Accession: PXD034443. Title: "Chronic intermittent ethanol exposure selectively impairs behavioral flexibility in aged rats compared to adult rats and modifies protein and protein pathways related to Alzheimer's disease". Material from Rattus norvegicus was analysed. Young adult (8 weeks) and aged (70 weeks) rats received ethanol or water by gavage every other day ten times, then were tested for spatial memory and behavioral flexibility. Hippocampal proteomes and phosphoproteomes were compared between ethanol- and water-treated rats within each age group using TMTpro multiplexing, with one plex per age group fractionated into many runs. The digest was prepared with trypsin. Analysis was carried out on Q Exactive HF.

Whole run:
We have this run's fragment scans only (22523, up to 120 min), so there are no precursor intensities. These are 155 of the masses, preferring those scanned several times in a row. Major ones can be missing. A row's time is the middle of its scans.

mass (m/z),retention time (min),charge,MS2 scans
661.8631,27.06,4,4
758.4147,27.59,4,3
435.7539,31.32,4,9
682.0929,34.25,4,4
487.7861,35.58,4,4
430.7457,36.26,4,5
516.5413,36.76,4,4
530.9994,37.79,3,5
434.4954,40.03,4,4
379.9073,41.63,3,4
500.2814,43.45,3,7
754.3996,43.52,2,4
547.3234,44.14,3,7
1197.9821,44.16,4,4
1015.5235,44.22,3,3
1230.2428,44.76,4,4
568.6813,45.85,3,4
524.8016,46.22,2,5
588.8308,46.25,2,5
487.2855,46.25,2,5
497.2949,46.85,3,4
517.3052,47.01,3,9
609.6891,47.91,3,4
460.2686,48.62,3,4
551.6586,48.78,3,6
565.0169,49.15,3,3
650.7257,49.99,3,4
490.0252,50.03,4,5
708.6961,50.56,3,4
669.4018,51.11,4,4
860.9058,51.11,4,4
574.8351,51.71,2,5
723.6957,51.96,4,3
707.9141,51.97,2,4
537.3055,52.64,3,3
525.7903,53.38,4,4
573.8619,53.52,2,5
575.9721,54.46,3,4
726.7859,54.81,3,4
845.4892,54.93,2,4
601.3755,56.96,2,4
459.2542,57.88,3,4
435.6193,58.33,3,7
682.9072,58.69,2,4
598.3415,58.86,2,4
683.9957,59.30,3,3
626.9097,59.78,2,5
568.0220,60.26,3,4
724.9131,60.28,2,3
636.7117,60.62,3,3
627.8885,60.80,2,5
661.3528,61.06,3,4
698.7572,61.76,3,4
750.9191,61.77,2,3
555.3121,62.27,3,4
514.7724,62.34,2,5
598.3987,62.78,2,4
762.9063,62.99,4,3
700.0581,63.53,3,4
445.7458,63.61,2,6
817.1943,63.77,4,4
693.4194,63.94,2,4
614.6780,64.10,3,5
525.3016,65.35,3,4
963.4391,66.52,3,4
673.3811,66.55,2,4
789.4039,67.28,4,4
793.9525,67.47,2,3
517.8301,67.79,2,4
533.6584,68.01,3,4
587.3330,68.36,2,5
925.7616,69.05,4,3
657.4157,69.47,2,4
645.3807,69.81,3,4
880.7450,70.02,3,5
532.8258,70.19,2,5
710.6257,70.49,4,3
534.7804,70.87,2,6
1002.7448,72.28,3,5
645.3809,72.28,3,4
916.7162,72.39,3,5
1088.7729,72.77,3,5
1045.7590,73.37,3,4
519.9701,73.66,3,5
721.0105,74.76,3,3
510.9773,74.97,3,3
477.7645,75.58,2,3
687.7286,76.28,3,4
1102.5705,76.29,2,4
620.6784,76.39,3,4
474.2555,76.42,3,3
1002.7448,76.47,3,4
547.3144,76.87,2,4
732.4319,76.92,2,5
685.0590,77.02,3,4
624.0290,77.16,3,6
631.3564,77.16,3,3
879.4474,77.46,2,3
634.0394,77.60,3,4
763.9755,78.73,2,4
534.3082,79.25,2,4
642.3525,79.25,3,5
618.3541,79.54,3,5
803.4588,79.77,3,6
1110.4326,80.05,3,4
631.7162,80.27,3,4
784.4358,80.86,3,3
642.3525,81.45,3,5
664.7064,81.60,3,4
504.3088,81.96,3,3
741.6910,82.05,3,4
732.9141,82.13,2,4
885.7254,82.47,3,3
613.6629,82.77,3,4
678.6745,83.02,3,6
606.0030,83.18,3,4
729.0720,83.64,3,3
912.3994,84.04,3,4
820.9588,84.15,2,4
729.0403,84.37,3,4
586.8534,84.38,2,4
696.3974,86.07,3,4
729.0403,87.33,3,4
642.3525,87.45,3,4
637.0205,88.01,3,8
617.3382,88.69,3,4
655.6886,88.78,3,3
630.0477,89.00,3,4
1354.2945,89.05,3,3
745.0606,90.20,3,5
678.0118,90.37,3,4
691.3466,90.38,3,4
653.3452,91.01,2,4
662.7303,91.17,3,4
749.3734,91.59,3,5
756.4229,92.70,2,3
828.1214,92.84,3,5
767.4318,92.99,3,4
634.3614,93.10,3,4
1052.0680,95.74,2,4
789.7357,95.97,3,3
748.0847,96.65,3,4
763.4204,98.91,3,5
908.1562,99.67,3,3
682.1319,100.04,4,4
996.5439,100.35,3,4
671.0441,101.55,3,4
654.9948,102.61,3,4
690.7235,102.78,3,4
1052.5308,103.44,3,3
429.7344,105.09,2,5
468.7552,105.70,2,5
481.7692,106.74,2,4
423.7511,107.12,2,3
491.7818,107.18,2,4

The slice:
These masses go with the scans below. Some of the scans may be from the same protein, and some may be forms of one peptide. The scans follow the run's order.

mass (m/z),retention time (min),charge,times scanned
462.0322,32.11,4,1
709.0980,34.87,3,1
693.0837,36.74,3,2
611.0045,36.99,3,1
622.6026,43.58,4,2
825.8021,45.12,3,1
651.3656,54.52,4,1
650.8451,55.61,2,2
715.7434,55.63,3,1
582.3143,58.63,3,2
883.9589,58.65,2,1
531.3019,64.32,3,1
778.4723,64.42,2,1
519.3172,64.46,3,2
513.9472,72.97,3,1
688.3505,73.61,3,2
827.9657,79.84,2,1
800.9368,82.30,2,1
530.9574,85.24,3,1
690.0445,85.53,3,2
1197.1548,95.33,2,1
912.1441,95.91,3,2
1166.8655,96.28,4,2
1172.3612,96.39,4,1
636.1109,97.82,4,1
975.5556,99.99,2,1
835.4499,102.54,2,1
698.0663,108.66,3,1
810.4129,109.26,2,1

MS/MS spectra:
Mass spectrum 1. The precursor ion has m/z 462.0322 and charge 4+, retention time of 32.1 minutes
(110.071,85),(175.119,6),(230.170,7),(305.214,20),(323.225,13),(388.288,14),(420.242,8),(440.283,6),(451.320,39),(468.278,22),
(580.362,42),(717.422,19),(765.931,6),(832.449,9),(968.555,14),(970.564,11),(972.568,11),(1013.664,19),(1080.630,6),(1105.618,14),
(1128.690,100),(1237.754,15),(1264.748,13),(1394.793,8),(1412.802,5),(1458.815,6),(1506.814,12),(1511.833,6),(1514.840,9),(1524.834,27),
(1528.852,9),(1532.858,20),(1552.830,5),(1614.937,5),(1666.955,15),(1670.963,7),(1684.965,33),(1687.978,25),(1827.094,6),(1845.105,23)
Ion assignments: 451.320 (y(1)) | 580.362 (y(2)) | 717.422 (y(3)) | 832.449 (y(4)) | 1264.748 (y(5)) | 468.278 (b(1)) | 1013.664 (b(3)) | 1128.690 (b(4)) | 1394.793 (b(6)) | 440.283 (a(1)) | 1845.105 (precursor) | 110.071 (imm H) | 305.214 (intact tag)
Peptide: (tmtpro)-YLK(tmtpro)DHEK(tmtpro)
How sure: 95%
Could also be: (tmtpro)-YK(tmtpro)LDHEK(tmtpro) 5%
Protein: Mitochondrial adenyl nucleotide antiporter SLC25A24 (Slc25a24, B1WC67)

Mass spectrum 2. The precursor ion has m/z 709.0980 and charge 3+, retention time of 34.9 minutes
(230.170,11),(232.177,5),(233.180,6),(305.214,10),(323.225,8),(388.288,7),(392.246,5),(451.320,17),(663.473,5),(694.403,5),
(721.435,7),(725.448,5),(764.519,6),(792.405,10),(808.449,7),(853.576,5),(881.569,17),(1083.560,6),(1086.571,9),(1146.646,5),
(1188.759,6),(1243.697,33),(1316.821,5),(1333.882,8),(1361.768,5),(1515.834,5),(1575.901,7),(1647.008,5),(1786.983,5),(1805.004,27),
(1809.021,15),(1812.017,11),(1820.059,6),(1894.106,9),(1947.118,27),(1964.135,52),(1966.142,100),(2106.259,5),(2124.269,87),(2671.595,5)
Ion assignments: 451.320 (y(1)) | 663.473 (y(3)) | 764.519 (y(4)) | 1333.882 (y(6)) | 1647.008 (y(9)) | 392.246 (b(1)) | 792.405 (b(5)) | 1361.768 (b(7)) | 1575.901 (b(9)) | 305.214 (intact tag)
Peptide: (tmtpro)-SSPTDK(tmtpro)HTLVK(tmtpro)
How sure: 90%
Protein: Plasma membrane calcium-transporting ATPase 1 (Atp2b1, P11505) (or a close relative)

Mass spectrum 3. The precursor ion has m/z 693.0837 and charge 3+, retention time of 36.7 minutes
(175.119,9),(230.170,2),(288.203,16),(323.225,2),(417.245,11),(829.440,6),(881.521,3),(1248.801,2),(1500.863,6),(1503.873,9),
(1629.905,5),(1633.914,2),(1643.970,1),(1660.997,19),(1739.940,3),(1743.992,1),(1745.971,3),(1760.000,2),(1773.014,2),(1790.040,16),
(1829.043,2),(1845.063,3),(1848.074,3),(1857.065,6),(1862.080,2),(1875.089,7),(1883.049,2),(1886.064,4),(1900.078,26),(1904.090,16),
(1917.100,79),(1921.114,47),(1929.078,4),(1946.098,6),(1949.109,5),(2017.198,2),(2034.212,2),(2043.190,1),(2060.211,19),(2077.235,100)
Ion assignments: 175.119 (y(1)) | 288.203 (y(2)) | 417.245 (y(3)) | 829.440 (y(7)) | 1248.801 (b(5)) | 1660.997 (b(9)) | 1790.040 (b(10)) | 1643.970 (b(9)-NH3) | 1773.014 (b(10)-NH3) | 2077.235 (precursor)
Peptide: (tmtpro)-K(tmtpro)LNQRPTVDELR
How sure: 90%
Protein: Phosphatase and actin regulator 3 (Phactr3, Q6RFY2)

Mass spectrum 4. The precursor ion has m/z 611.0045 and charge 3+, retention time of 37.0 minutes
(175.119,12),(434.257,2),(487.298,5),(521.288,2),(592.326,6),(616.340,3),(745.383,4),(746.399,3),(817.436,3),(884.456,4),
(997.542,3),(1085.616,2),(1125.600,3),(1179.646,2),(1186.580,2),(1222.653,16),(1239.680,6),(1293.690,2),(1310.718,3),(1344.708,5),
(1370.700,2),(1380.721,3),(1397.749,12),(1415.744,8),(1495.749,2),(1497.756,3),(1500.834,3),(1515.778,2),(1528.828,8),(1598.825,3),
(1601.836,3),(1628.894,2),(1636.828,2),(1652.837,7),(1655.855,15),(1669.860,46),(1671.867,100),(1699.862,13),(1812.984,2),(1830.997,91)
Ion assignments: 175.119 (y(1)) | 487.298 (y(4)) | 616.340 (y(5)) | 745.383 (y(6)) | 1239.680 (y(11)) | 1310.718 (y(12)) | 1397.749 (y(13)) | 434.257 (b(1)) | 521.288 (b(2)) | 592.326 (b(3)) | 746.399 (b(5)) | 817.436 (b(6)) | 1344.708 (b(10)) | 1415.744 (b(11)) | 1528.828 (b(12)) | 884.456 (y(7)-NH3) | 997.542 (y(8)-NH3) | 1125.600 (y(10)-NH3) | 1222.653 (y(11)-NH3) | 1293.690 (y(12)-NH3) | 1380.721 (y(13)-NH3) | 1500.834 (a(12)) | 1830.997 (precursor)
Peptide: (tmtpro)-ESAPGALREEALQR
How sure: 99%
Protein: Glutathione hydrolase 7 (Ggt7, Q99MZ4)

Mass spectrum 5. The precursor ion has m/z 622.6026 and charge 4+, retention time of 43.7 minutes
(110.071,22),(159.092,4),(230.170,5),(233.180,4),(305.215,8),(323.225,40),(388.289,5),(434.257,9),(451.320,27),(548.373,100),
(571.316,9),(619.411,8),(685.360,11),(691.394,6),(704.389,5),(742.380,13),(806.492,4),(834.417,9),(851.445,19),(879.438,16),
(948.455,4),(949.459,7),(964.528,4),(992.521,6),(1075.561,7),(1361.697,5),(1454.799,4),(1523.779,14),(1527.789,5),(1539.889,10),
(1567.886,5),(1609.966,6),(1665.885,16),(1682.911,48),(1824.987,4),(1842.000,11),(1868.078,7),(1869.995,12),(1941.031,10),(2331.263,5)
Ion assignments: nothing assigned
Peptide: not identified

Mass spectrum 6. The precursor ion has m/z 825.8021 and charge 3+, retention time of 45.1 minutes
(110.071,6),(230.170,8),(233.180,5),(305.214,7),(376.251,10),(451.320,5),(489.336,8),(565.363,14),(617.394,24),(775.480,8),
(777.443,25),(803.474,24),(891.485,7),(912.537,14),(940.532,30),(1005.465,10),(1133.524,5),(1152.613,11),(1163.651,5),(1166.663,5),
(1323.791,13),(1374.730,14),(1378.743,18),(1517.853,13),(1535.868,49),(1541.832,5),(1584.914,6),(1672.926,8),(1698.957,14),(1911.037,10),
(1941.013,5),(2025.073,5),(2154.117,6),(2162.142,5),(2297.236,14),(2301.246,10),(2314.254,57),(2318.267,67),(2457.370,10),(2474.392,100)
Ion assignments: 451.320 (y(1)) | 565.363 (y(2)) | 777.443 (y(4)) | 891.485 (y(5)) | 1323.791 (y(6)) | 1535.868 (y(8)) | 1672.926 (y(9)) | 376.251 (b(1)) | 489.336 (b(2)) | 617.394 (b(3)) | 803.474 (b(4)) | 940.532 (b(5)) | 1152.613 (b(7)) | 1584.914 (b(8)) | 1698.957 (b(9)) | 1911.037 (b(11)) | 2025.073 (b(12)) | 1517.853 (y(8)-H2O) | 775.480 (a(4)) | 912.537 (a(5)) | 110.071 (imm H) | 305.214 (intact tag)
Peptide: (tmtpro)-ALQWHPDK(tmtpro)NPDNK(tmtpro)
How sure: 99%
Protein: DnaJ heat shock protein family (Hsp40) member B2 (Dnajb2, A0A8I6A3U5)

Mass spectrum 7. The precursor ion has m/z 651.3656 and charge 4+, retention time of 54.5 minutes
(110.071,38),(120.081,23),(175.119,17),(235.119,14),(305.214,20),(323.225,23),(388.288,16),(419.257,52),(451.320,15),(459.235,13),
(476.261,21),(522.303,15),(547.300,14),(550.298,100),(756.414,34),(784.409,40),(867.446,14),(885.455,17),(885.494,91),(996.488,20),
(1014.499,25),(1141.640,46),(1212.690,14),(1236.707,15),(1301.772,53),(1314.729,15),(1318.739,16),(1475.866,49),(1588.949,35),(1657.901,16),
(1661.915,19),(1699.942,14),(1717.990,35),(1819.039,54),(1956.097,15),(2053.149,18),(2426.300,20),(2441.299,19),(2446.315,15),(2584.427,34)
Ion assignments: 175.119 (y(1)) | 476.261 (y(4)) | 547.300 (y(5)) | 885.494 (y(8)) | 1475.866 (y(11)) | 1588.949 (y(12)) | 1717.990 (y(13)) | 1819.039 (y(14)) | 1956.097 (y(15)) | 2053.149 (y(16)) | 419.257 (b(1)) | 550.298 (b(2)) | 784.409 (b(4)) | 885.455 (b(5)) | 1014.499 (b(6)) | 459.235 (y(4)-NH3) | 867.446 (b(5)-H2O) | 996.488 (b(6)-H2O) | 1699.942 (b(10)-H2O) | 522.303 (a(2)) | 756.414 (a(4)) | 235.119 (int. PH) | 110.071 (imm H) | 120.081 (imm F) | 305.214 (intact tag)
Peptide: (tmtpro)-NMPHTELGTK(tmtpro)PLQAPGFR
How sure: 99%
Protein: Membrane-associated guanylate kinase, WW and PDZ domain-containing protein 2 (Magi2, O88382)

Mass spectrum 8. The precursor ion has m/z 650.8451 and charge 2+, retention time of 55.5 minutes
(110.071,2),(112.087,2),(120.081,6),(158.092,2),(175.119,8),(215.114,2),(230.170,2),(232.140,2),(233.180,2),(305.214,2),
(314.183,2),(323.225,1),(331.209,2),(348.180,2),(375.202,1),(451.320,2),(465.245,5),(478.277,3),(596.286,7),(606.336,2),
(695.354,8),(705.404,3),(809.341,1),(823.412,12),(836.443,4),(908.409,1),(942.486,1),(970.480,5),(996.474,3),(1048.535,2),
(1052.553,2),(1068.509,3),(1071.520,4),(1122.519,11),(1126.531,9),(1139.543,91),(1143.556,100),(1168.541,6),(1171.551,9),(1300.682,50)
Ion assignments: 175.119 (y(1)) | 232.140 (y(2)) | 331.209 (y(3)) | 478.277 (y(4)) | 606.336 (y(5)) | 705.404 (y(6)) | 836.443 (y(7)) | 465.245 (b(1)) | 596.286 (b(2)) | 695.354 (b(3)) | 823.412 (b(4)) | 970.480 (b(5)) | 158.092 (y(1)-NH3) | 215.114 (y(2)-NH3) | 314.183 (y(3)-NH3) | 942.486 (a(5)) | 1300.682 (precursor) | 112.087 (imm R-NH3) | 120.081 (imm F) | 305.214 (intact tag)
Peptide: (tmtpro)-C(cam)MVQFVGR
How sure: 99%
Protein: Mitochondrial carrier homolog 1 (Mtch1, B0BN30)

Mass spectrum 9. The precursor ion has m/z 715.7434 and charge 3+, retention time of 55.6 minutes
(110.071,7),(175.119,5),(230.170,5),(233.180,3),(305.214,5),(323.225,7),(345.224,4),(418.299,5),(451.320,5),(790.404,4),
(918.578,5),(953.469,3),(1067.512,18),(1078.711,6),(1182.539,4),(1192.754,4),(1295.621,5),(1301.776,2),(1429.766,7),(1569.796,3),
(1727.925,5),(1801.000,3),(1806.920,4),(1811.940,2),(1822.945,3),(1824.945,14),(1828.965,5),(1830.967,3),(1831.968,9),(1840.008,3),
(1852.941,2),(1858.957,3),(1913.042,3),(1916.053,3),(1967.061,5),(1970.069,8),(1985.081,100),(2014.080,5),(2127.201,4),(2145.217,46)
Ion assignments: 175.119 (y(1)) | 345.224 (y(3)) | 790.404 (y(7)) | 953.469 (y(8)) | 1067.512 (y(9)) | 1182.539 (y(10)) | 1295.621 (y(11)) | 1727.925 (y(12)) | 418.299 (b(1)) | 1078.711 (b(4)) | 1192.754 (b(5)) | 1801.000 (b(10)) | 2145.217 (precursor) | 305.214 (intact tag)
Peptide: (tmtpro)-IK(tmtpro)LDNYSTQELGR
How sure: 99%
Protein: 5'-nucleotidase (Nt5e, P21588)

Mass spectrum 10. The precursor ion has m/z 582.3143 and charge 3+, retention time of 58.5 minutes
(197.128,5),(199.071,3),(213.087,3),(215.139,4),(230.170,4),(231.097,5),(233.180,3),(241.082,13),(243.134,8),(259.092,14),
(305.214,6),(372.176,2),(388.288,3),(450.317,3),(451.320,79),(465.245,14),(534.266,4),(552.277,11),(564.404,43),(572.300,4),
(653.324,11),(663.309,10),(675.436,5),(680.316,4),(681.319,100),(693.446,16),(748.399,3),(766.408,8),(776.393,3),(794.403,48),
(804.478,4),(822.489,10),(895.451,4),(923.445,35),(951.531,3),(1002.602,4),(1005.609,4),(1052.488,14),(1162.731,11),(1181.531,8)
Ion assignments: 451.320 (y(1)) | 564.404 (y(2)) | 693.446 (y(3)) | 822.489 (y(4)) | 951.531 (y(5)) | 465.245 (b(1)) | 552.277 (b(2)) | 681.319 (b(3)) | 794.403 (b(4)) | 923.445 (b(5)) | 1052.488 (b(6)) | 1181.531 (b(7)) | 675.436 (y(3)-H2O) | 804.478 (y(4)-H2O) | 534.266 (b(2)-H2O) | 663.309 (b(3)-H2O) | 776.393 (b(4)-H2O) | 653.324 (a(3)) | 766.408 (a(4)) | 895.451 (a(5)) | 215.139 (int. EL-CO) | 231.097 (int. EE-CO) | 241.082 (int. EE-H2O) | 243.134 (int. EL) | 259.092 (int. EE) | 372.176 (int. ELE) | 305.214 (intact tag)
Peptide: (tmtpro)-C(cam)SELEEELK(tmtpro)
How sure: 99%
Protein: Isoform 3 of Tropomyosin alpha-3 chain (Tpm3, Q63610-3) (or a close relative)

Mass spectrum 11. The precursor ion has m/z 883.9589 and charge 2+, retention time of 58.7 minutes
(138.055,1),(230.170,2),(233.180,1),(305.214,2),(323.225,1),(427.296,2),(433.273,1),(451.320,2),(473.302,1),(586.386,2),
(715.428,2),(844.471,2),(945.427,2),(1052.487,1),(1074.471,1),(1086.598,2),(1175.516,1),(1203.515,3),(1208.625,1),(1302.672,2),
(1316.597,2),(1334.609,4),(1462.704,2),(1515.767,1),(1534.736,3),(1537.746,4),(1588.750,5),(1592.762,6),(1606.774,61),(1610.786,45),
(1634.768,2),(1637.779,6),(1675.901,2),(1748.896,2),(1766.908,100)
Ion assignments: 451.320 (y(1)) | 715.428 (y(3)) | 844.471 (y(4)) | 1086.598 (y(6)) | 1302.672 (y(8)) | 1052.487 (b(6)) | 1203.515 (b(7)) | 1316.597 (b(8)) | 1175.516 (a(7)) | 1766.908 (precursor) | 305.214 (intact tag)
Peptide: (tmtpro)-C(cam)SELEEELK(tmtpro) and a sodium ion in place of a proton (+21.982 Da), position not fixed by the fragments
How sure: 40%
Protein: Isoform 3 of Tropomyosin alpha-3 chain (Tpm3, Q63610-3) (or a close relative), if the peptide is right

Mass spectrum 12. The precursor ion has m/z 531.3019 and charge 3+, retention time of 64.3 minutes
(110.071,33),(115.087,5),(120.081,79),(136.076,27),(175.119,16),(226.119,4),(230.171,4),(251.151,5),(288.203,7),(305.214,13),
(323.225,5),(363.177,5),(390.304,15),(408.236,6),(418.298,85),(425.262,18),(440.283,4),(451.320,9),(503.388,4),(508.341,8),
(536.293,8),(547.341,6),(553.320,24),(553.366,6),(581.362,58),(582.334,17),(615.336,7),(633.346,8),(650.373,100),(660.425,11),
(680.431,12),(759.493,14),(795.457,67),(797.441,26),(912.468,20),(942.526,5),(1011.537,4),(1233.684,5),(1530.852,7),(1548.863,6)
Ion assignments: 175.119 (y(1)) | 288.203 (y(2)) | 425.262 (y(3)) | 553.320 (y(4)) | 650.373 (y(5)) | 797.441 (y(6)) | 912.468 (y(7)) | 1011.537 (y(8)) | 418.298 (b(1)) | 581.362 (b(2)) | 680.431 (b(3)) | 795.457 (b(4)) | 942.526 (b(5)) | 408.236 (y(3)-NH3) | 536.293 (y(4)-NH3) | 633.346 (y(5)-NH3) | 390.304 (a(1)) | 553.366 (a(2)) | 226.119 (int. PQ) | 251.151 (int. HL) | 363.177 (int. PQH) | 110.071 (imm H) | 120.081 (imm F) | 136.076 (imm Y) | 305.214 (intact tag)
Peptide: (tmtpro)-LYVDFPQHLR
How sure: 99%
Protein: Signal transducer and activator of transcription (Stat6, A0ABK0M257)

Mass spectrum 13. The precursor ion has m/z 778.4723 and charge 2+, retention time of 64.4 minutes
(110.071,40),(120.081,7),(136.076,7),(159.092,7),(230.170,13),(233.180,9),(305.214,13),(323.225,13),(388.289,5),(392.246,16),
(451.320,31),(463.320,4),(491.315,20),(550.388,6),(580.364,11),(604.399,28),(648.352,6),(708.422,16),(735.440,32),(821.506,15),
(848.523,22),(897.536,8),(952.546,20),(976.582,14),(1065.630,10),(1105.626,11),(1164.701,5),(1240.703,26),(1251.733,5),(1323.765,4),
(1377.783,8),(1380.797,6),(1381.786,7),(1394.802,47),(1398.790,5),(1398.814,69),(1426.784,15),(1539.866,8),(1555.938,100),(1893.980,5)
Ion assignments: 451.320 (y(1)) | 580.364 (y(2)) | 708.422 (y(3)) | 821.506 (y(4)) | 952.546 (y(5)) | 1065.630 (y(6)) | 1164.701 (y(7)) | 392.246 (b(1)) | 491.315 (b(2)) | 604.399 (b(3)) | 735.440 (b(4)) | 848.523 (b(5)) | 976.582 (b(6)) | 1105.626 (b(7)) | 463.320 (a(2)) | 1555.938 (precursor) | 305.214 (intact tag)
Peptide: (tmtpro)-SVIMLQEK(tmtpro)
How sure: 99%
Protein: CRK SH3-binding GNRP (Rapgef1, F1M8L9)

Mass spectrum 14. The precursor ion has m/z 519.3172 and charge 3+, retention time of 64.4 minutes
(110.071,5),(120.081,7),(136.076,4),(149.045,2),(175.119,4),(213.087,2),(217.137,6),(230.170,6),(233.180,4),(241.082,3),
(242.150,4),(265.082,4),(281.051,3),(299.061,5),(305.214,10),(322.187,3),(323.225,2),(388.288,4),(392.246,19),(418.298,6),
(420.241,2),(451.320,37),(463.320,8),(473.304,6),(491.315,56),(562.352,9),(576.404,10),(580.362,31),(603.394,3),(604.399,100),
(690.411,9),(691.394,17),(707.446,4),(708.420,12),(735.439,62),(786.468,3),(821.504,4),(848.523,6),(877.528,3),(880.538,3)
Same neutral mass as scan 13, at another charge and at about the same time. Recurring here: scan 13's b(2), b(3), b(4), b(5), y(1), y(2), y(3) and y(4).
Ion assignments: 451.320 (y(1)) | 580.362 (y(2)) | 708.420 (y(3)) | 821.504 (y(4)) | 392.246 (b(1)) | 491.315 (b(2)) | 604.399 (b(3)) | 735.439 (b(4)) | 848.523 (b(5)) | 562.352 (y(2)-H2O) | 690.411 (y(3)-H2O) | 691.394 (y(3)-NH3) | 473.304 (b(2)-H2O) | 463.320 (a(2)) | 576.404 (a(3)) | 707.446 (a(4)) | 242.150 (int. LQ) | 305.214 (intact tag)
Peptide: (tmtpro)-SVIMLQEK(tmtpro)
How sure: 99%
Protein: CRK SH3-binding GNRP (Rapgef1, F1M8L9)

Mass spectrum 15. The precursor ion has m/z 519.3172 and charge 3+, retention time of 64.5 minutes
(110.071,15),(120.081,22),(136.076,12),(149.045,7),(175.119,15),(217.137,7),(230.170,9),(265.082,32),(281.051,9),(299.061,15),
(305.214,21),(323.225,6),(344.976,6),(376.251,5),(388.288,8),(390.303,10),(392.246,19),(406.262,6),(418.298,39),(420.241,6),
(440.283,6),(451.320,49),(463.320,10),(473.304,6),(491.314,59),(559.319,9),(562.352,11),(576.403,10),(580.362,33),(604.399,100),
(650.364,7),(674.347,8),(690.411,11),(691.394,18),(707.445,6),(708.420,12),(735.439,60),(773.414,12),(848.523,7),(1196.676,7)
Same precursor as scan 14 and at about the same time. Recurring here: scan 14's b(1), b(2), b(3), b(4), b(5), y(1), y(2) and y(3).
Ion assignments: 451.320 (y(1)) | 580.362 (y(2)) | 708.420 (y(3)) | 392.246 (b(1)) | 491.314 (b(2)) | 604.399 (b(3)) | 735.439 (b(4)) | 848.523 (b(5)) | 562.352 (y(2)-H2O) | 690.411 (y(3)-H2O) | 691.394 (y(3)-NH3) | 473.304 (b(2)-H2O) | 463.320 (a(2)) | 576.403 (a(3)) | 707.445 (a(4)) | 305.214 (intact tag)
Peptide: (tmtpro)-SVIMLQEK(tmtpro)
How sure: 99%
Protein: CRK SH3-binding GNRP (Rapgef1, F1M8L9)

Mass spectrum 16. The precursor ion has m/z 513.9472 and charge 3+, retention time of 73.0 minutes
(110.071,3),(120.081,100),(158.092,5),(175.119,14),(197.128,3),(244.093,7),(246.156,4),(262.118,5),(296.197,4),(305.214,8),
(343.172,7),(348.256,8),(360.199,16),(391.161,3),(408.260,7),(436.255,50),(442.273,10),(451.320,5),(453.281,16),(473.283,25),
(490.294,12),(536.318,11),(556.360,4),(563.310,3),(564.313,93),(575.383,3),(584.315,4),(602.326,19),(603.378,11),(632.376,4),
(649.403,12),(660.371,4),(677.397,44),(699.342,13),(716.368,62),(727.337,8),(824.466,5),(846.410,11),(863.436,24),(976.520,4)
Ion assignments: 175.119 (y(1)) | 246.156 (y(2)) | 360.199 (y(3)) | 473.283 (y(4)) | 602.326 (y(5)) | 716.368 (y(6)) | 863.436 (y(7)) | 976.520 (y(8)) | 436.255 (b(1)) | 564.313 (b(2)) | 677.397 (b(3)) | 824.466 (b(4)) | 158.092 (y(1)-NH3) | 343.172 (y(3)-NH3) | 584.315 (y(5)-H2O) | 699.342 (y(6)-NH3) | 846.410 (y(7)-NH3) | 660.371 (b(3)-NH3) | 408.260 (a(1)) | 536.318 (a(2)) | 649.403 (a(3)) | 244.093 (int. NE) | 262.118 (int. FN) | 391.161 (int. FNE) | 120.081 (imm F) | 305.214 (intact tag)
Peptide: (tmtpro)-MQLFNEINAR
How sure: 99%
Protein: Plasma membrane calcium-transporting ATPase 1 (Atp2b1, P11505) (or a close relative)

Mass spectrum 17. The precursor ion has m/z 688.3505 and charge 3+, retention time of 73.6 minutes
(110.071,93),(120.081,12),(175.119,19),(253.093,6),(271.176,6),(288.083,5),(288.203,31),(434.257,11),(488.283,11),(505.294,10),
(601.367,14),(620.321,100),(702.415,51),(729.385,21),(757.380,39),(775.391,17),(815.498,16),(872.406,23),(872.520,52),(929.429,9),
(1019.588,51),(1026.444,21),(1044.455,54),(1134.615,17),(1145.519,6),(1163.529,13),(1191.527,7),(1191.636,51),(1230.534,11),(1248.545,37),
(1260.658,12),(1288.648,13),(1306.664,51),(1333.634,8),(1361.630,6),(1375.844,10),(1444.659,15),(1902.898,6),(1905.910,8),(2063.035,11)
Ion assignments: 175.119 (y(1)) | 288.203 (y(2)) | 488.283 (y(4)) | 601.367 (y(5)) | 702.415 (y(6)) | 815.498 (y(7)) | 872.520 (y(8)) | 1019.588 (y(9)) | 1134.615 (y(10)) | 1191.636 (y(11)) | 1306.664 (y(12)) | 434.257 (b(1)) | 505.294 (b(2)) | 620.321 (b(3)) | 757.380 (b(4)) | 872.406 (b(5)) | 929.429 (b(6)) | 1044.455 (b(7)) | 1191.527 (b(8)) | 1248.545 (b(9)) | 1361.630 (b(10)) | 271.176 (y(2)-NH3) | 1288.648 (y(12)-H2O) | 1026.444 (b(7)-H2O) | 1230.534 (b(9)-H2O) | 1444.659 (b(11)-H2O) | 729.385 (a(4)) | 1163.529 (a(8)) | 1333.634 (a(10)) | 2063.035 (precursor) | 253.093 (int. N(deam)H) | 288.083 (int. DGD) | 110.071 (imm H) | 120.081 (imm F)
Peptide: (tmtpro)-EAN(deam)HDGDFGITLAELR
How sure: 99%
Protein: Plasma membrane calcium-transporting ATPase 1 (Atp2b1, P11505)

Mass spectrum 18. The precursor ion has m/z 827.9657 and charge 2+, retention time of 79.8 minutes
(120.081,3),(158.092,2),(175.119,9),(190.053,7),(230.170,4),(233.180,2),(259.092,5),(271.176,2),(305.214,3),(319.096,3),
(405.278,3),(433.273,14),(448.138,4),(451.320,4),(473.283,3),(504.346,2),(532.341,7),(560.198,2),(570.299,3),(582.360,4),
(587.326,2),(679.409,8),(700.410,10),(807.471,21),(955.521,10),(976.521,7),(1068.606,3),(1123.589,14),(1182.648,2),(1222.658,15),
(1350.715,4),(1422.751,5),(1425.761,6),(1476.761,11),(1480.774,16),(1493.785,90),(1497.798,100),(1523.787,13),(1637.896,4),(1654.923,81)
Ion assignments: 175.119 (y(1)) | 473.283 (y(4)) | 587.326 (y(5)) | 700.410 (y(6)) | 976.521 (y(8)) | 1123.589 (y(9)) | 1222.658 (y(10)) | 433.273 (b(1)) | 532.341 (b(2)) | 679.409 (b(3)) | 955.521 (b(5)) | 1068.606 (b(6)) | 1182.648 (b(7)) | 158.092 (y(1)-NH3) | 271.176 (y(2)-NH3) | 570.299 (y(5)-NH3) | 405.278 (a(1)) | 504.346 (a(2)) | 1654.923 (precursor) | 120.081 (imm F) | 305.214 (intact tag)
Peptide: (tmtpro)-QVFFELNGQLR
How sure: 99%
Protein: Pyruvate carboxylase, mitochondrial (Pc, P52873)

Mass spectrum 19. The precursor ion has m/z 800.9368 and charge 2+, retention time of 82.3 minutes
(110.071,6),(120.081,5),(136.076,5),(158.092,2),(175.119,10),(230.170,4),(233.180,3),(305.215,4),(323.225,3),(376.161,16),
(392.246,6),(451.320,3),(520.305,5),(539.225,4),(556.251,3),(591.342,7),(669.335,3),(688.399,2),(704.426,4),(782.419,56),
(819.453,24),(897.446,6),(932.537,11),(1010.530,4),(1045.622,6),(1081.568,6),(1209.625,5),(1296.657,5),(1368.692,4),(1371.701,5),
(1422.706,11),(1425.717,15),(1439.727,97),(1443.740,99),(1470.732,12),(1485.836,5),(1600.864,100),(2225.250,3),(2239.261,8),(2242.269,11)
Ion assignments: 175.119 (y(1)) | 556.251 (y(3)) | 669.335 (y(4)) | 782.419 (y(5)) | 897.446 (y(6)) | 1010.530 (y(7)) | 1081.568 (y(8)) | 1209.625 (y(9)) | 392.246 (b(1)) | 520.305 (b(2)) | 591.342 (b(3)) | 704.426 (b(4)) | 819.453 (b(5)) | 932.537 (b(6)) | 1045.622 (b(7)) | 158.092 (y(1)-NH3) | 376.161 (y(2)-NH3) | 539.225 (y(3)-NH3) | 1600.864 (precursor) | 136.076 (imm Y) | 305.215 (intact tag)
Peptide: (tmtpro)-SQAIDLLYW(diox)R
How sure: 90%
Protein: Isoform RTN1-S of Reticulon-1 (Rtn1, Q64548-2)

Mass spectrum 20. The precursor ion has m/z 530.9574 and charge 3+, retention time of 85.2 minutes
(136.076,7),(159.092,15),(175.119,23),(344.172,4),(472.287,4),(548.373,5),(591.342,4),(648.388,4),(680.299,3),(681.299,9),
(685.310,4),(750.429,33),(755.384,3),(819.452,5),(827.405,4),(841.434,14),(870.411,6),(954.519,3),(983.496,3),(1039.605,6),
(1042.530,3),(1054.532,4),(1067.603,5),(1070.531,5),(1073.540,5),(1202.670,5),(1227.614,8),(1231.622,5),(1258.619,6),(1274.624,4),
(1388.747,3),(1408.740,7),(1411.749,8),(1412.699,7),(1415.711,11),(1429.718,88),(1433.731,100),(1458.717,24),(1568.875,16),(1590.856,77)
Ion assignments: 175.119 (y(1)) | 750.429 (y(5)) | 591.342 (b(3)) | 841.434 (b(5)) | 954.519 (b(6)) | 1067.603 (b(7)) | 344.172 (y(2)-NH3) | 870.411 (y(6)-NH3) | 983.496 (y(7)-NH3) | 1054.532 (y(8)-NH3) | 1039.605 (a(7)) | 1590.856 (precursor) | 136.076 (imm Y) | 159.092 (imm W)
Peptide: (tmtpro)-SQAIDLLYWR plus a sodium ion in place of a proton (+21.982 Da), site not determined
How sure: 90%
Protein: Isoform RTN1-S of Reticulon-1 (Rtn1, Q64548-2)

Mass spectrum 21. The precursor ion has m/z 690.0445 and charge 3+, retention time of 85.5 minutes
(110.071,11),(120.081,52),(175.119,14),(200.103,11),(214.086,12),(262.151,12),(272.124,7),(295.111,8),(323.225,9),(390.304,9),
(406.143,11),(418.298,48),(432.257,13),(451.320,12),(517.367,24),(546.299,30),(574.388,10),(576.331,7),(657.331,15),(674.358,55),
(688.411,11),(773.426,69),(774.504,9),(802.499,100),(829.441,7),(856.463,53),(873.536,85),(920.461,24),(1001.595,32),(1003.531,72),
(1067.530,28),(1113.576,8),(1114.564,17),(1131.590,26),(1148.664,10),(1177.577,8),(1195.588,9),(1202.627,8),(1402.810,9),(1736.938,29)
Ion assignments: 175.119 (y(1)) | 262.151 (y(2)) | 432.257 (y(4)) | 546.299 (y(5)) | 674.358 (y(6)) | 773.426 (y(7)) | 920.461 (y(8)) | 1067.530 (y(9)) | 1195.588 (y(10)) | 418.298 (b(1)) | 517.367 (b(2)) | 574.388 (b(3)) | 802.499 (b(5)) | 873.536 (b(6)) | 1001.595 (b(7)) | 1148.664 (b(8)) | 657.331 (y(6)-NH3) | 856.463 (y(8)-CH4SO) | 1003.531 (y(9)-CH4SO) | 1131.590 (y(10)-CH4SO) | 1177.577 (y(10)-H2O) | 1202.627 (y(11)-CH4SO) | 390.304 (a(1)) | 774.504 (a(5)) | 200.103 (int. AQ) | 272.124 (int. VGD) | 295.111 (int. FM(ox)) | 120.081 (imm F)
Peptide: (tmtpro)-IVGDLAQFM(ox)VQNGLSR
How sure: 99%
Protein: Pyruvate carboxylase, mitochondrial (Pc, P52873)

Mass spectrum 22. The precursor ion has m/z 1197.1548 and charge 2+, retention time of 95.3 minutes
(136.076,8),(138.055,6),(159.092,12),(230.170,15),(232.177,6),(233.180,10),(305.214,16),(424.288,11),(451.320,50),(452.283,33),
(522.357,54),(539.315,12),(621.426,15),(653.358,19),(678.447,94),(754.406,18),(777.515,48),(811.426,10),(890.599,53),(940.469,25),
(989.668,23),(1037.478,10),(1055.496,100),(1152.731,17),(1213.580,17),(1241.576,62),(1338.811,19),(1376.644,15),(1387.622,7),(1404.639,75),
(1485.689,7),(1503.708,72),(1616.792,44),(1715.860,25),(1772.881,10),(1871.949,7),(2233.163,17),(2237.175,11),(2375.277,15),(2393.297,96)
Ion assignments: 451.320 (y(1)) | 522.357 (y(2)) | 621.426 (y(3)) | 678.447 (y(4)) | 777.515 (y(5)) | 890.599 (y(6)) | 989.668 (y(7)) | 1152.731 (y(8)) | 1338.811 (y(9)) | 452.283 (b(1)) | 539.315 (b(2)) | 653.358 (b(3)) | 754.406 (b(4)) | 811.426 (b(5)) | 940.469 (b(6)) | 1055.496 (b(7)) | 1241.576 (b(8)) | 1404.639 (b(9)) | 1503.708 (b(10)) | 1616.792 (b(11)) | 1715.860 (b(12)) | 1772.881 (b(13)) | 1871.949 (b(14)) | 1037.478 (b(7)-H2O) | 1387.622 (b(9)-NH3) | 1485.689 (b(10)-H2O) | 424.288 (a(1)) | 1213.580 (a(8)) | 1376.644 (a(9)) | 2393.297 (precursor) | 136.076 (imm Y) | 159.092 (imm W) | 305.214 (intact tag)
Peptide: (tmtpro)-FSNTGEDWYVLVGVAK(tmtpro)
How sure: 99%
Protein: Splicing factor 3B subunit 3 (Sf3b3, E9PT66)

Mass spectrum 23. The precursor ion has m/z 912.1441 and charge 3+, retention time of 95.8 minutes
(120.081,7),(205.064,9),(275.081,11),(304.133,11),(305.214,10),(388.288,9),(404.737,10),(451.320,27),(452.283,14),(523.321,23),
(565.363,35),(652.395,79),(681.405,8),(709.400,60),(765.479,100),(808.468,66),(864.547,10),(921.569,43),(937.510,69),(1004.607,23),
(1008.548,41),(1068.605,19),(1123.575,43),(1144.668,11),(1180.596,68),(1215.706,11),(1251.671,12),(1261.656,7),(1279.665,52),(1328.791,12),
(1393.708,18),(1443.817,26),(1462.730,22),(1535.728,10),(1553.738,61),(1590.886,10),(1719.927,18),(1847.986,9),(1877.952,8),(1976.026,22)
Ion assignments: 451.320 (y(1)) | 565.363 (y(2)) | 652.395 (y(3)) | 765.479 (y(4)) | 864.547 (y(5)) | 921.569 (y(6)) | 1068.605 (y(7)) | 452.283 (b(1)) | 523.321 (b(2)) | 709.400 (b(3)) | 808.468 (b(4)) | 937.510 (b(5)) | 1008.548 (b(6)) | 1123.575 (b(7)) | 1180.596 (b(8)) | 1279.665 (b(9)) | 1393.708 (b(10)) | 1553.738 (b(11)) | 1004.607 (y(7)-CH4SO) | 1261.656 (b(9)-H2O) | 1535.728 (b(11)-H2O) | 681.405 (a(3)) | 1251.671 (a(9)) | 205.064 (int. M(ox)G) | 275.081 (int. NC(cam)) | 304.133 (int. M(ox)GV) | 120.081 (imm F) | 305.214 (intact tag)
Peptide: (tmtpro)-FAWVEADGVNC(cam)IM(ox)GVLSNK(tmtpro)
How sure: 99%
Protein: V-type proton ATPase subunit H (Atp6v1h, A0A0G2K9J2)

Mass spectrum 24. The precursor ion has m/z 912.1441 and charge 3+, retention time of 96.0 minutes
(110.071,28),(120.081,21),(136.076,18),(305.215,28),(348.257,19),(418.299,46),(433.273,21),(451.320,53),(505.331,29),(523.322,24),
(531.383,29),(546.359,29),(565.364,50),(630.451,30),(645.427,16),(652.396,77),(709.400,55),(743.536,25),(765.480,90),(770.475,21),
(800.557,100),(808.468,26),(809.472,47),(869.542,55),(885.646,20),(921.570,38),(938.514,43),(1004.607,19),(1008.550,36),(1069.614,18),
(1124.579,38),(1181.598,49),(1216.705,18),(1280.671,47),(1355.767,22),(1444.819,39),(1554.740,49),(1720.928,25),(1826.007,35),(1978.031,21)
The same precursor as scan 23 and at about the same time. Shared peaks include scan 23's b(3), b(4), b(6), y(1), y(2), y(3), y(4) and y(6).
Ion assignments: 451.320 (y(1)) | 565.364 (y(2)) | 652.396 (y(3)) | 765.480 (y(4)) | 921.570 (y(6)) | 523.322 (b(2)) | 709.400 (b(3)) | 808.468 (b(4)) | 1008.550 (b(6)) | 1004.607 (y(7)-CH4SO) | 120.081 (imm F) | 305.215 (intact tag)
Peptide: (tmtpro)-FAWVEADGVNC(cam)IM(ox)GVLSNK(tmtpro)
How sure: 99%
Protein: V-type proton ATPase subunit H (Atp6v1h, A0A0G2K9J2)

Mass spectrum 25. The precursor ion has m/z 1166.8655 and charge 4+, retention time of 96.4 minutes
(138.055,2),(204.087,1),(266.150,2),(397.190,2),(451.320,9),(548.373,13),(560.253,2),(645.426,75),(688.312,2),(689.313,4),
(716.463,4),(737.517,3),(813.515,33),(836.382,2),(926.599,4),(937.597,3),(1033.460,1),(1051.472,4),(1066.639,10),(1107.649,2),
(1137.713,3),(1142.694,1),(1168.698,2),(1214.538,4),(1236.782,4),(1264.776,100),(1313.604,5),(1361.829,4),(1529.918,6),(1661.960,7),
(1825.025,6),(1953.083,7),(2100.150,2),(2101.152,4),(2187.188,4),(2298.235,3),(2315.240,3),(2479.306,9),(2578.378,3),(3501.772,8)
Ion assignments: 451.320 (y(1)) | 548.373 (y(2)) | 645.426 (y(3)) | 716.463 (y(4)) | 813.515 (y(5)) | 926.599 (y(6)) | 737.517 (b(1)) | 937.597 (b(3)) | 1066.639 (b(4)) | 1264.776 (b(6)) | 1361.829 (b(7)) | 1529.918 (b(9)) | 1236.782 (a(6)) | 266.150 (int. PPA) | 397.190 (int. PPAM) | 560.253 (int. PPAMY) | 688.312 (int. PPAMYQ)
Peptide: (tmtpro)-K(tmtpro)AEEVVPPAMYQFSQYVC(cam)QQTGLEMSQLPAPPK(tmtpro)
How sure: 90%
Protein: MICOS complex subunit MIC13 (Micos13, M0R719)

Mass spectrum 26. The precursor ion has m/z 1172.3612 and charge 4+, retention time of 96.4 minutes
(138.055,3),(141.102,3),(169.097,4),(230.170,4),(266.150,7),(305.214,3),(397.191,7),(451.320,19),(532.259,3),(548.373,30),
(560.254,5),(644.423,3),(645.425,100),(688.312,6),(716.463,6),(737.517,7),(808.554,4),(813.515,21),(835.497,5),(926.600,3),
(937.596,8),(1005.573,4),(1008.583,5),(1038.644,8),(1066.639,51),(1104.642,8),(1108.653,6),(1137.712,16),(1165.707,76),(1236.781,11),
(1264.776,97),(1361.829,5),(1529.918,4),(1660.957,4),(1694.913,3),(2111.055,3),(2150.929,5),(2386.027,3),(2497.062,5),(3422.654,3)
Relative to scan 25, this peptide measures about 21.98 Da heavier. Recurring here: scan 25's b(7), b(9), y(1), y(2), y(3), y(4), y(5) and y(6).
Ion assignments: 451.320 (y(1)) | 548.373 (y(2)) | 645.425 (y(3)) | 716.463 (y(4)) | 813.515 (y(5)) | 926.600 (y(6)) | 1694.913 (y(13)) | 2111.055 (y(16)) | 3422.654 (y(27)) | 737.517 (b(1)) | 808.554 (b(2)) | 937.596 (b(3)) | 1066.639 (b(4)) | 1165.707 (b(5)) | 1264.776 (b(6)) | 1361.829 (b(7)) | 1529.918 (b(9)) | 1660.957 (b(10)) | 1038.644 (a(4)) | 1137.712 (a(5)) | 1236.781 (a(6)) | 141.102 (int. PA-CO) | 169.097 (int. PA) | 266.150 (int. PPA) | 397.191 (int. PPAM) | 560.254 (int. PPAMY) | 688.312 (int. PPAMYQ) | 305.214 (intact tag)
Peptide: (tmtpro)-K(tmtpro)AEEVVPPAMYQFSQYVC(cam)QQTGLEMSQLPAPPK(tmtpro) with a sodium ion in place of a proton (+21.982 Da) (unlocalised)
How sure: 90%
Protein: MICOS complex subunit MIC13 (Micos13, M0R719)

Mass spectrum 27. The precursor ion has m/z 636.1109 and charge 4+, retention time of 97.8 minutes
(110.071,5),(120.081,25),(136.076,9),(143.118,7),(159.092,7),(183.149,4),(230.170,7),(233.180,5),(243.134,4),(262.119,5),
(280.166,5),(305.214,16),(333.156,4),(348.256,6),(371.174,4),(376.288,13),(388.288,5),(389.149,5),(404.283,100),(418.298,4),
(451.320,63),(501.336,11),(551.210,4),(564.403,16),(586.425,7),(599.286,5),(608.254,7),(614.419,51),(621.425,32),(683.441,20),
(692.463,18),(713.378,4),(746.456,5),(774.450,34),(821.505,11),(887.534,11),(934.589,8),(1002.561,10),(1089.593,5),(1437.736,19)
Ion assignments: 451.320 (y(1)) | 564.403 (y(2)) | 621.425 (y(3)) | 692.463 (y(4)) | 821.505 (y(5)) | 934.589 (y(6)) | 404.283 (b(1)) | 501.336 (b(2)) | 614.419 (b(3)) | 774.450 (b(4)) | 887.534 (b(5)) | 1002.561 (b(6)) | 1089.593 (b(7)) | 1437.736 (b(10)) | 376.288 (a(1)) | 586.425 (a(3)) | 746.456 (a(4)) | 243.134 (int. IE) | 262.119 (int. NF) | 333.156 (int. NFA) | 371.174 (int. PLC(cam)) | 389.149 (int. C(cam)ID) | 599.286 (int. PLC(cam)ID) | 120.081 (imm F) | 305.214 (intact tag)
Peptide: (tmtpro)-VPLC(cam)IDSSNFAVIEAGLK(tmtpro)
How sure: 99%
Protein: Methionine synthase (Mtr, Q9Z2Q4)

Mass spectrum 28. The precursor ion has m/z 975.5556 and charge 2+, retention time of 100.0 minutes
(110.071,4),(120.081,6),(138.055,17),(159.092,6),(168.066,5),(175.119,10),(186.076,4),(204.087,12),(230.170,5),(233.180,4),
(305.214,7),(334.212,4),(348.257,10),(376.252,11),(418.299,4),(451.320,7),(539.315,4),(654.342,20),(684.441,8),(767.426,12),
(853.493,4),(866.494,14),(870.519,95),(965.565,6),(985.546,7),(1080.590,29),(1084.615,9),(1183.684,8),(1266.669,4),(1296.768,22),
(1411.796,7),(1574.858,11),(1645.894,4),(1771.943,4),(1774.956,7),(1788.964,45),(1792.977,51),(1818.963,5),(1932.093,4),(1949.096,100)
Ion assignments: 175.119 (y(1)) | 684.441 (y(6)) | 870.519 (y(7)) | 985.546 (y(8)) | 1084.615 (y(9)) | 1183.684 (y(10)) | 1296.768 (y(11)) | 1411.796 (y(12)) | 1574.858 (y(13)) | 376.252 (b(1)) | 539.315 (b(2)) | 654.342 (b(3)) | 767.426 (b(4)) | 866.494 (b(5)) | 965.565 (b(6)) | 1080.590 (b(7)) | 1266.669 (b(8)) | 853.493 (y(7)-NH3) | 348.257 (a(1)) | 159.092 (imm W) | 305.214 (intact tag)
Peptide: (tmtpro)-AYDLVVDWPVTLVR
How sure: 99%
Protein: NADH dehydrogenase [ubiquinone] 1 beta subcomplex subunit 10 (Ndufb10, A6HCX0)

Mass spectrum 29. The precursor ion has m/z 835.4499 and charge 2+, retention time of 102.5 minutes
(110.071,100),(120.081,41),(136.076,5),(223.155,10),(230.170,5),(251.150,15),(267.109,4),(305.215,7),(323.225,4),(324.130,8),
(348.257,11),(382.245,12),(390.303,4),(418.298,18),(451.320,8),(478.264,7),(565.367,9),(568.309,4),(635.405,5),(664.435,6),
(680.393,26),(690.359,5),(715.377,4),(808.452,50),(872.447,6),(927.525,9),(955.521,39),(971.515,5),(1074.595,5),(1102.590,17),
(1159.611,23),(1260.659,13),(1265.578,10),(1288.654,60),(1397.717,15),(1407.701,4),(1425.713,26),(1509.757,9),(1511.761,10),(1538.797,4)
Ion assignments: 382.245 (y(3)) | 568.309 (y(5)) | 715.377 (y(6)) | 418.298 (b(1)) | 565.367 (b(2)) | 680.393 (b(3)) | 808.452 (b(4)) | 955.521 (b(5)) | 1102.590 (b(6)) | 1159.611 (b(7)) | 1288.654 (b(8)) | 1425.713 (b(9)) | 1538.797 (b(10)) | 1407.701 (b(9)-H2O) | 390.303 (a(1)) | 927.525 (a(5)) | 1074.595 (a(6)) | 1260.659 (a(8)) | 1397.717 (a(9)) | 223.155 (int. HL-CO) | 251.150 (int. HL) | 267.109 (int. EH) | 324.130 (int. GEH) | 110.071 (imm H) | 120.081 (imm F) | 305.215 (intact tag)
Peptide: (tmtpro)-LFDQFFGEHLL
How sure: 99%
Protein: Alpha-crystallin B chain (Cryab, P23928)

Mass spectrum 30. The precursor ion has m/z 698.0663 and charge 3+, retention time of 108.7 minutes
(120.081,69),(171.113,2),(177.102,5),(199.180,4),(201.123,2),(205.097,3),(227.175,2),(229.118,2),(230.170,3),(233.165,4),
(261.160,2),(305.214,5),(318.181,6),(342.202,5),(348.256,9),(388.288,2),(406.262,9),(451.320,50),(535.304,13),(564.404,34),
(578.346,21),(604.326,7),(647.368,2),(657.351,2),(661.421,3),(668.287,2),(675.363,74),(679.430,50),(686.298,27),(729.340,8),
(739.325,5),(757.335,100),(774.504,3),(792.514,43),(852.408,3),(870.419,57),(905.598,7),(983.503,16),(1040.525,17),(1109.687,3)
Ion assignments: 451.320 (y(1)) | 564.404 (y(2)) | 679.430 (y(3)) | 792.514 (y(4)) | 905.598 (y(5)) | 1109.687 (y(7)) | 406.262 (b(1)) | 535.304 (b(2)) | 686.298 (b(3)) | 757.335 (b(4)) | 870.419 (b(5)) | 983.503 (b(6)) | 1040.525 (b(7)) | 661.421 (y(3)-H2O) | 774.504 (y(4)-H2O) | 668.287 (b(3)-H2O) | 739.325 (b(4)-H2O) | 852.408 (b(5)-H2O) | 729.340 (a(4)) | 171.113 (int. LG) | 177.102 (int. GF-CO) | 199.180 (int. LL-CO) | 201.123 (int. LD-CO) | 205.097 (int. GF) | 227.175 (int. LL) | 229.118 (int. LD) | 233.165 (int. FI-CO) | 261.160 (int. FI) | 318.181 (int. LGF) | 342.202 (int. ILD) | 120.081 (imm F) | 305.214 (intact tag)
Peptide: (tmtpro)-TEC(triox)ALLGFILDLK(tmtpro)
How sure: 45%
Could also be: (tmtpro)-TEC(triox)ALLGFLLDLK(tmtpro) 45%
Protein: Plasma membrane calcium-transporting ATPase 1 (Atp2b1, P11505) (or a close relative)

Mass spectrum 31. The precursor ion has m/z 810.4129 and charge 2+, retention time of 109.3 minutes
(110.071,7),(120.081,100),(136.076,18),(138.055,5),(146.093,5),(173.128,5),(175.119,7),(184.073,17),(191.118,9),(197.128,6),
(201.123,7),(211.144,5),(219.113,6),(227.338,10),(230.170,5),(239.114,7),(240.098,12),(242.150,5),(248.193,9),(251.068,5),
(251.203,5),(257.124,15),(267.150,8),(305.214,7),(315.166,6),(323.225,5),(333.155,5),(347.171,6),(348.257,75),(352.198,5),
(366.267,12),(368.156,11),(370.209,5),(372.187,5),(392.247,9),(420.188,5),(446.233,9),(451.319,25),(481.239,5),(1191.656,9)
Ion assignments: nothing assigned
Peptide: not identified

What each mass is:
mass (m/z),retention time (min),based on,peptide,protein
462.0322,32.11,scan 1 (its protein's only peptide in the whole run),(tmtpro)-YLK(tmtpro)DHEK(tmtpro),Slc25a24 (rests on one peptide)
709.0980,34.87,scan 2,(tmtpro)-SSPTDK(tmtpro)HTLVK(tmtpro),Atp2b1 (or a close relative)
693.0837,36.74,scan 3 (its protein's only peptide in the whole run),(tmtpro)-K(tmtpro)LNQRPTVDELR,Phactr3 (rests on one peptide)
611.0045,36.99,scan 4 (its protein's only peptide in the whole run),(tmtpro)-ESAPGALREEALQR,Ggt7 (rests on one peptide)
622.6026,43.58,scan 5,unknown,-
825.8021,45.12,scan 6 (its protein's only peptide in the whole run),(tmtpro)-ALQWHPDK(tmtpro)NPDNK(tmtpro),Dnajb2 (rests on one peptide)
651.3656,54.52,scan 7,(tmtpro)-NMPHTELGTK(tmtpro)PLQAPGFR,Magi2
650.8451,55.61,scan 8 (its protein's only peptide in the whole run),(tmtpro)-C(cam)MVQFVGR,Mtch1 (rests on one peptide)
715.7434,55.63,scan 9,(tmtpro)-IK(tmtpro)LDNYSTQELGR,Nt5e
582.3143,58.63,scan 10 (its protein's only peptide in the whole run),(tmtpro)-C(cam)SELEEELK(tmtpro),Tpm3 (or a close relative) (rests on one peptide)
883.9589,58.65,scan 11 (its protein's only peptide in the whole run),(tmtpro)-C(cam)SELEEELK(tmtpro) with a sodium ion in place of a proton (+21.982 Da) (unlocalised) (only a guess),"Tpm3 (or a close relative), if the peptide is right (rests on one peptide)"
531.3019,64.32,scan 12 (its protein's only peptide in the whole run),(tmtpro)-LYVDFPQHLR,Stat6 (rests on one peptide)
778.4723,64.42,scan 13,(tmtpro)-SVIMLQEK(tmtpro),Rapgef1
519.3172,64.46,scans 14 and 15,(tmtpro)-SVIMLQEK(tmtpro),Rapgef1
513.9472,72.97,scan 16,(tmtpro)-MQLFNEINAR,Atp2b1 (or a close relative)
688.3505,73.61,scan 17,(tmtpro)-EAN(deam)HDGDFGITLAELR,Atp2b1
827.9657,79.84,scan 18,(tmtpro)-QVFFELNGQLR,Pc
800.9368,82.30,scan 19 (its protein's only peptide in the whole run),(tmtpro)-SQAIDLLYW(diox)R,Rtn1 (rests on one peptide)
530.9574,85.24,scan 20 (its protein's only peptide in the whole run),"(tmtpro)-SQAIDLLYWR plus a sodium ion in place of a proton (+21.982 Da), site not determined",Rtn1 (rests on one peptide)
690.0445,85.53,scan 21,(tmtpro)-IVGDLAQFM(ox)VQNGLSR,Pc
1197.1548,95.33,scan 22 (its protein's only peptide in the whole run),(tmtpro)-FSNTGEDWYVLVGVAK(tmtpro),Sf3b3 (rests on one peptide)
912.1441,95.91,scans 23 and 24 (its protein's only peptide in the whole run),(tmtpro)-FAWVEADGVNC(cam)IM(ox)GVLSNK(tmtpro),Atp6v1h (rests on one peptide)
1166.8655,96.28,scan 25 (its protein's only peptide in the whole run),(tmtpro)-K(tmtpro)AEEVVPPAMYQFSQYVC(cam)QQTGLEMSQLPAPPK(tmtpro),Micos13 (rests on one peptide)
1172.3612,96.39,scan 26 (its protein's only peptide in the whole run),(tmtpro)-K(tmtpro)AEEVVPPAMYQFSQYVC(cam)QQTGLEMSQLPAPPK(tmtpro) with a sodium ion in place of a proton (+21.982 Da) (unlocalised),Micos13 (rests on one peptide)
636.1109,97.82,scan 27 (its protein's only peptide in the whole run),(tmtpro)-VPLC(cam)IDSSNFAVIEAGLK(tmtpro),Mtr (rests on one peptide)
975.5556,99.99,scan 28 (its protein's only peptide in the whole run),(tmtpro)-AYDLVVDWPVTLVR,Ndufb10 (rests on one peptide)
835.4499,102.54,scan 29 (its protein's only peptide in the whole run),(tmtpro)-LFDQFFGEHLL,Cryab (rests on one peptide)
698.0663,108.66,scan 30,(tmtpro)-TEC(triox)ALLGFILDLK(tmtpro) (I or L uncertain),Atp2b1 (or a close relative)
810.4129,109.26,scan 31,unknown,-

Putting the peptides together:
- Scans 2, 16, 17 and 30: 4 peptides of Plasma membrane calcium-transporting ATPase 1 (Atp2b1, P11505). These scans cover residues 20-35, 545-557, 768-778 and 982-991 of its 1220 residues. 3 of the peptides could also come from a close relative.
- Scans 18 and 21: 2 peptides of Pyruvate carboxylase, mitochondrial (Pc, P52873). These scans cover residues 913-928 and 1075-1085 of its 1178 residues.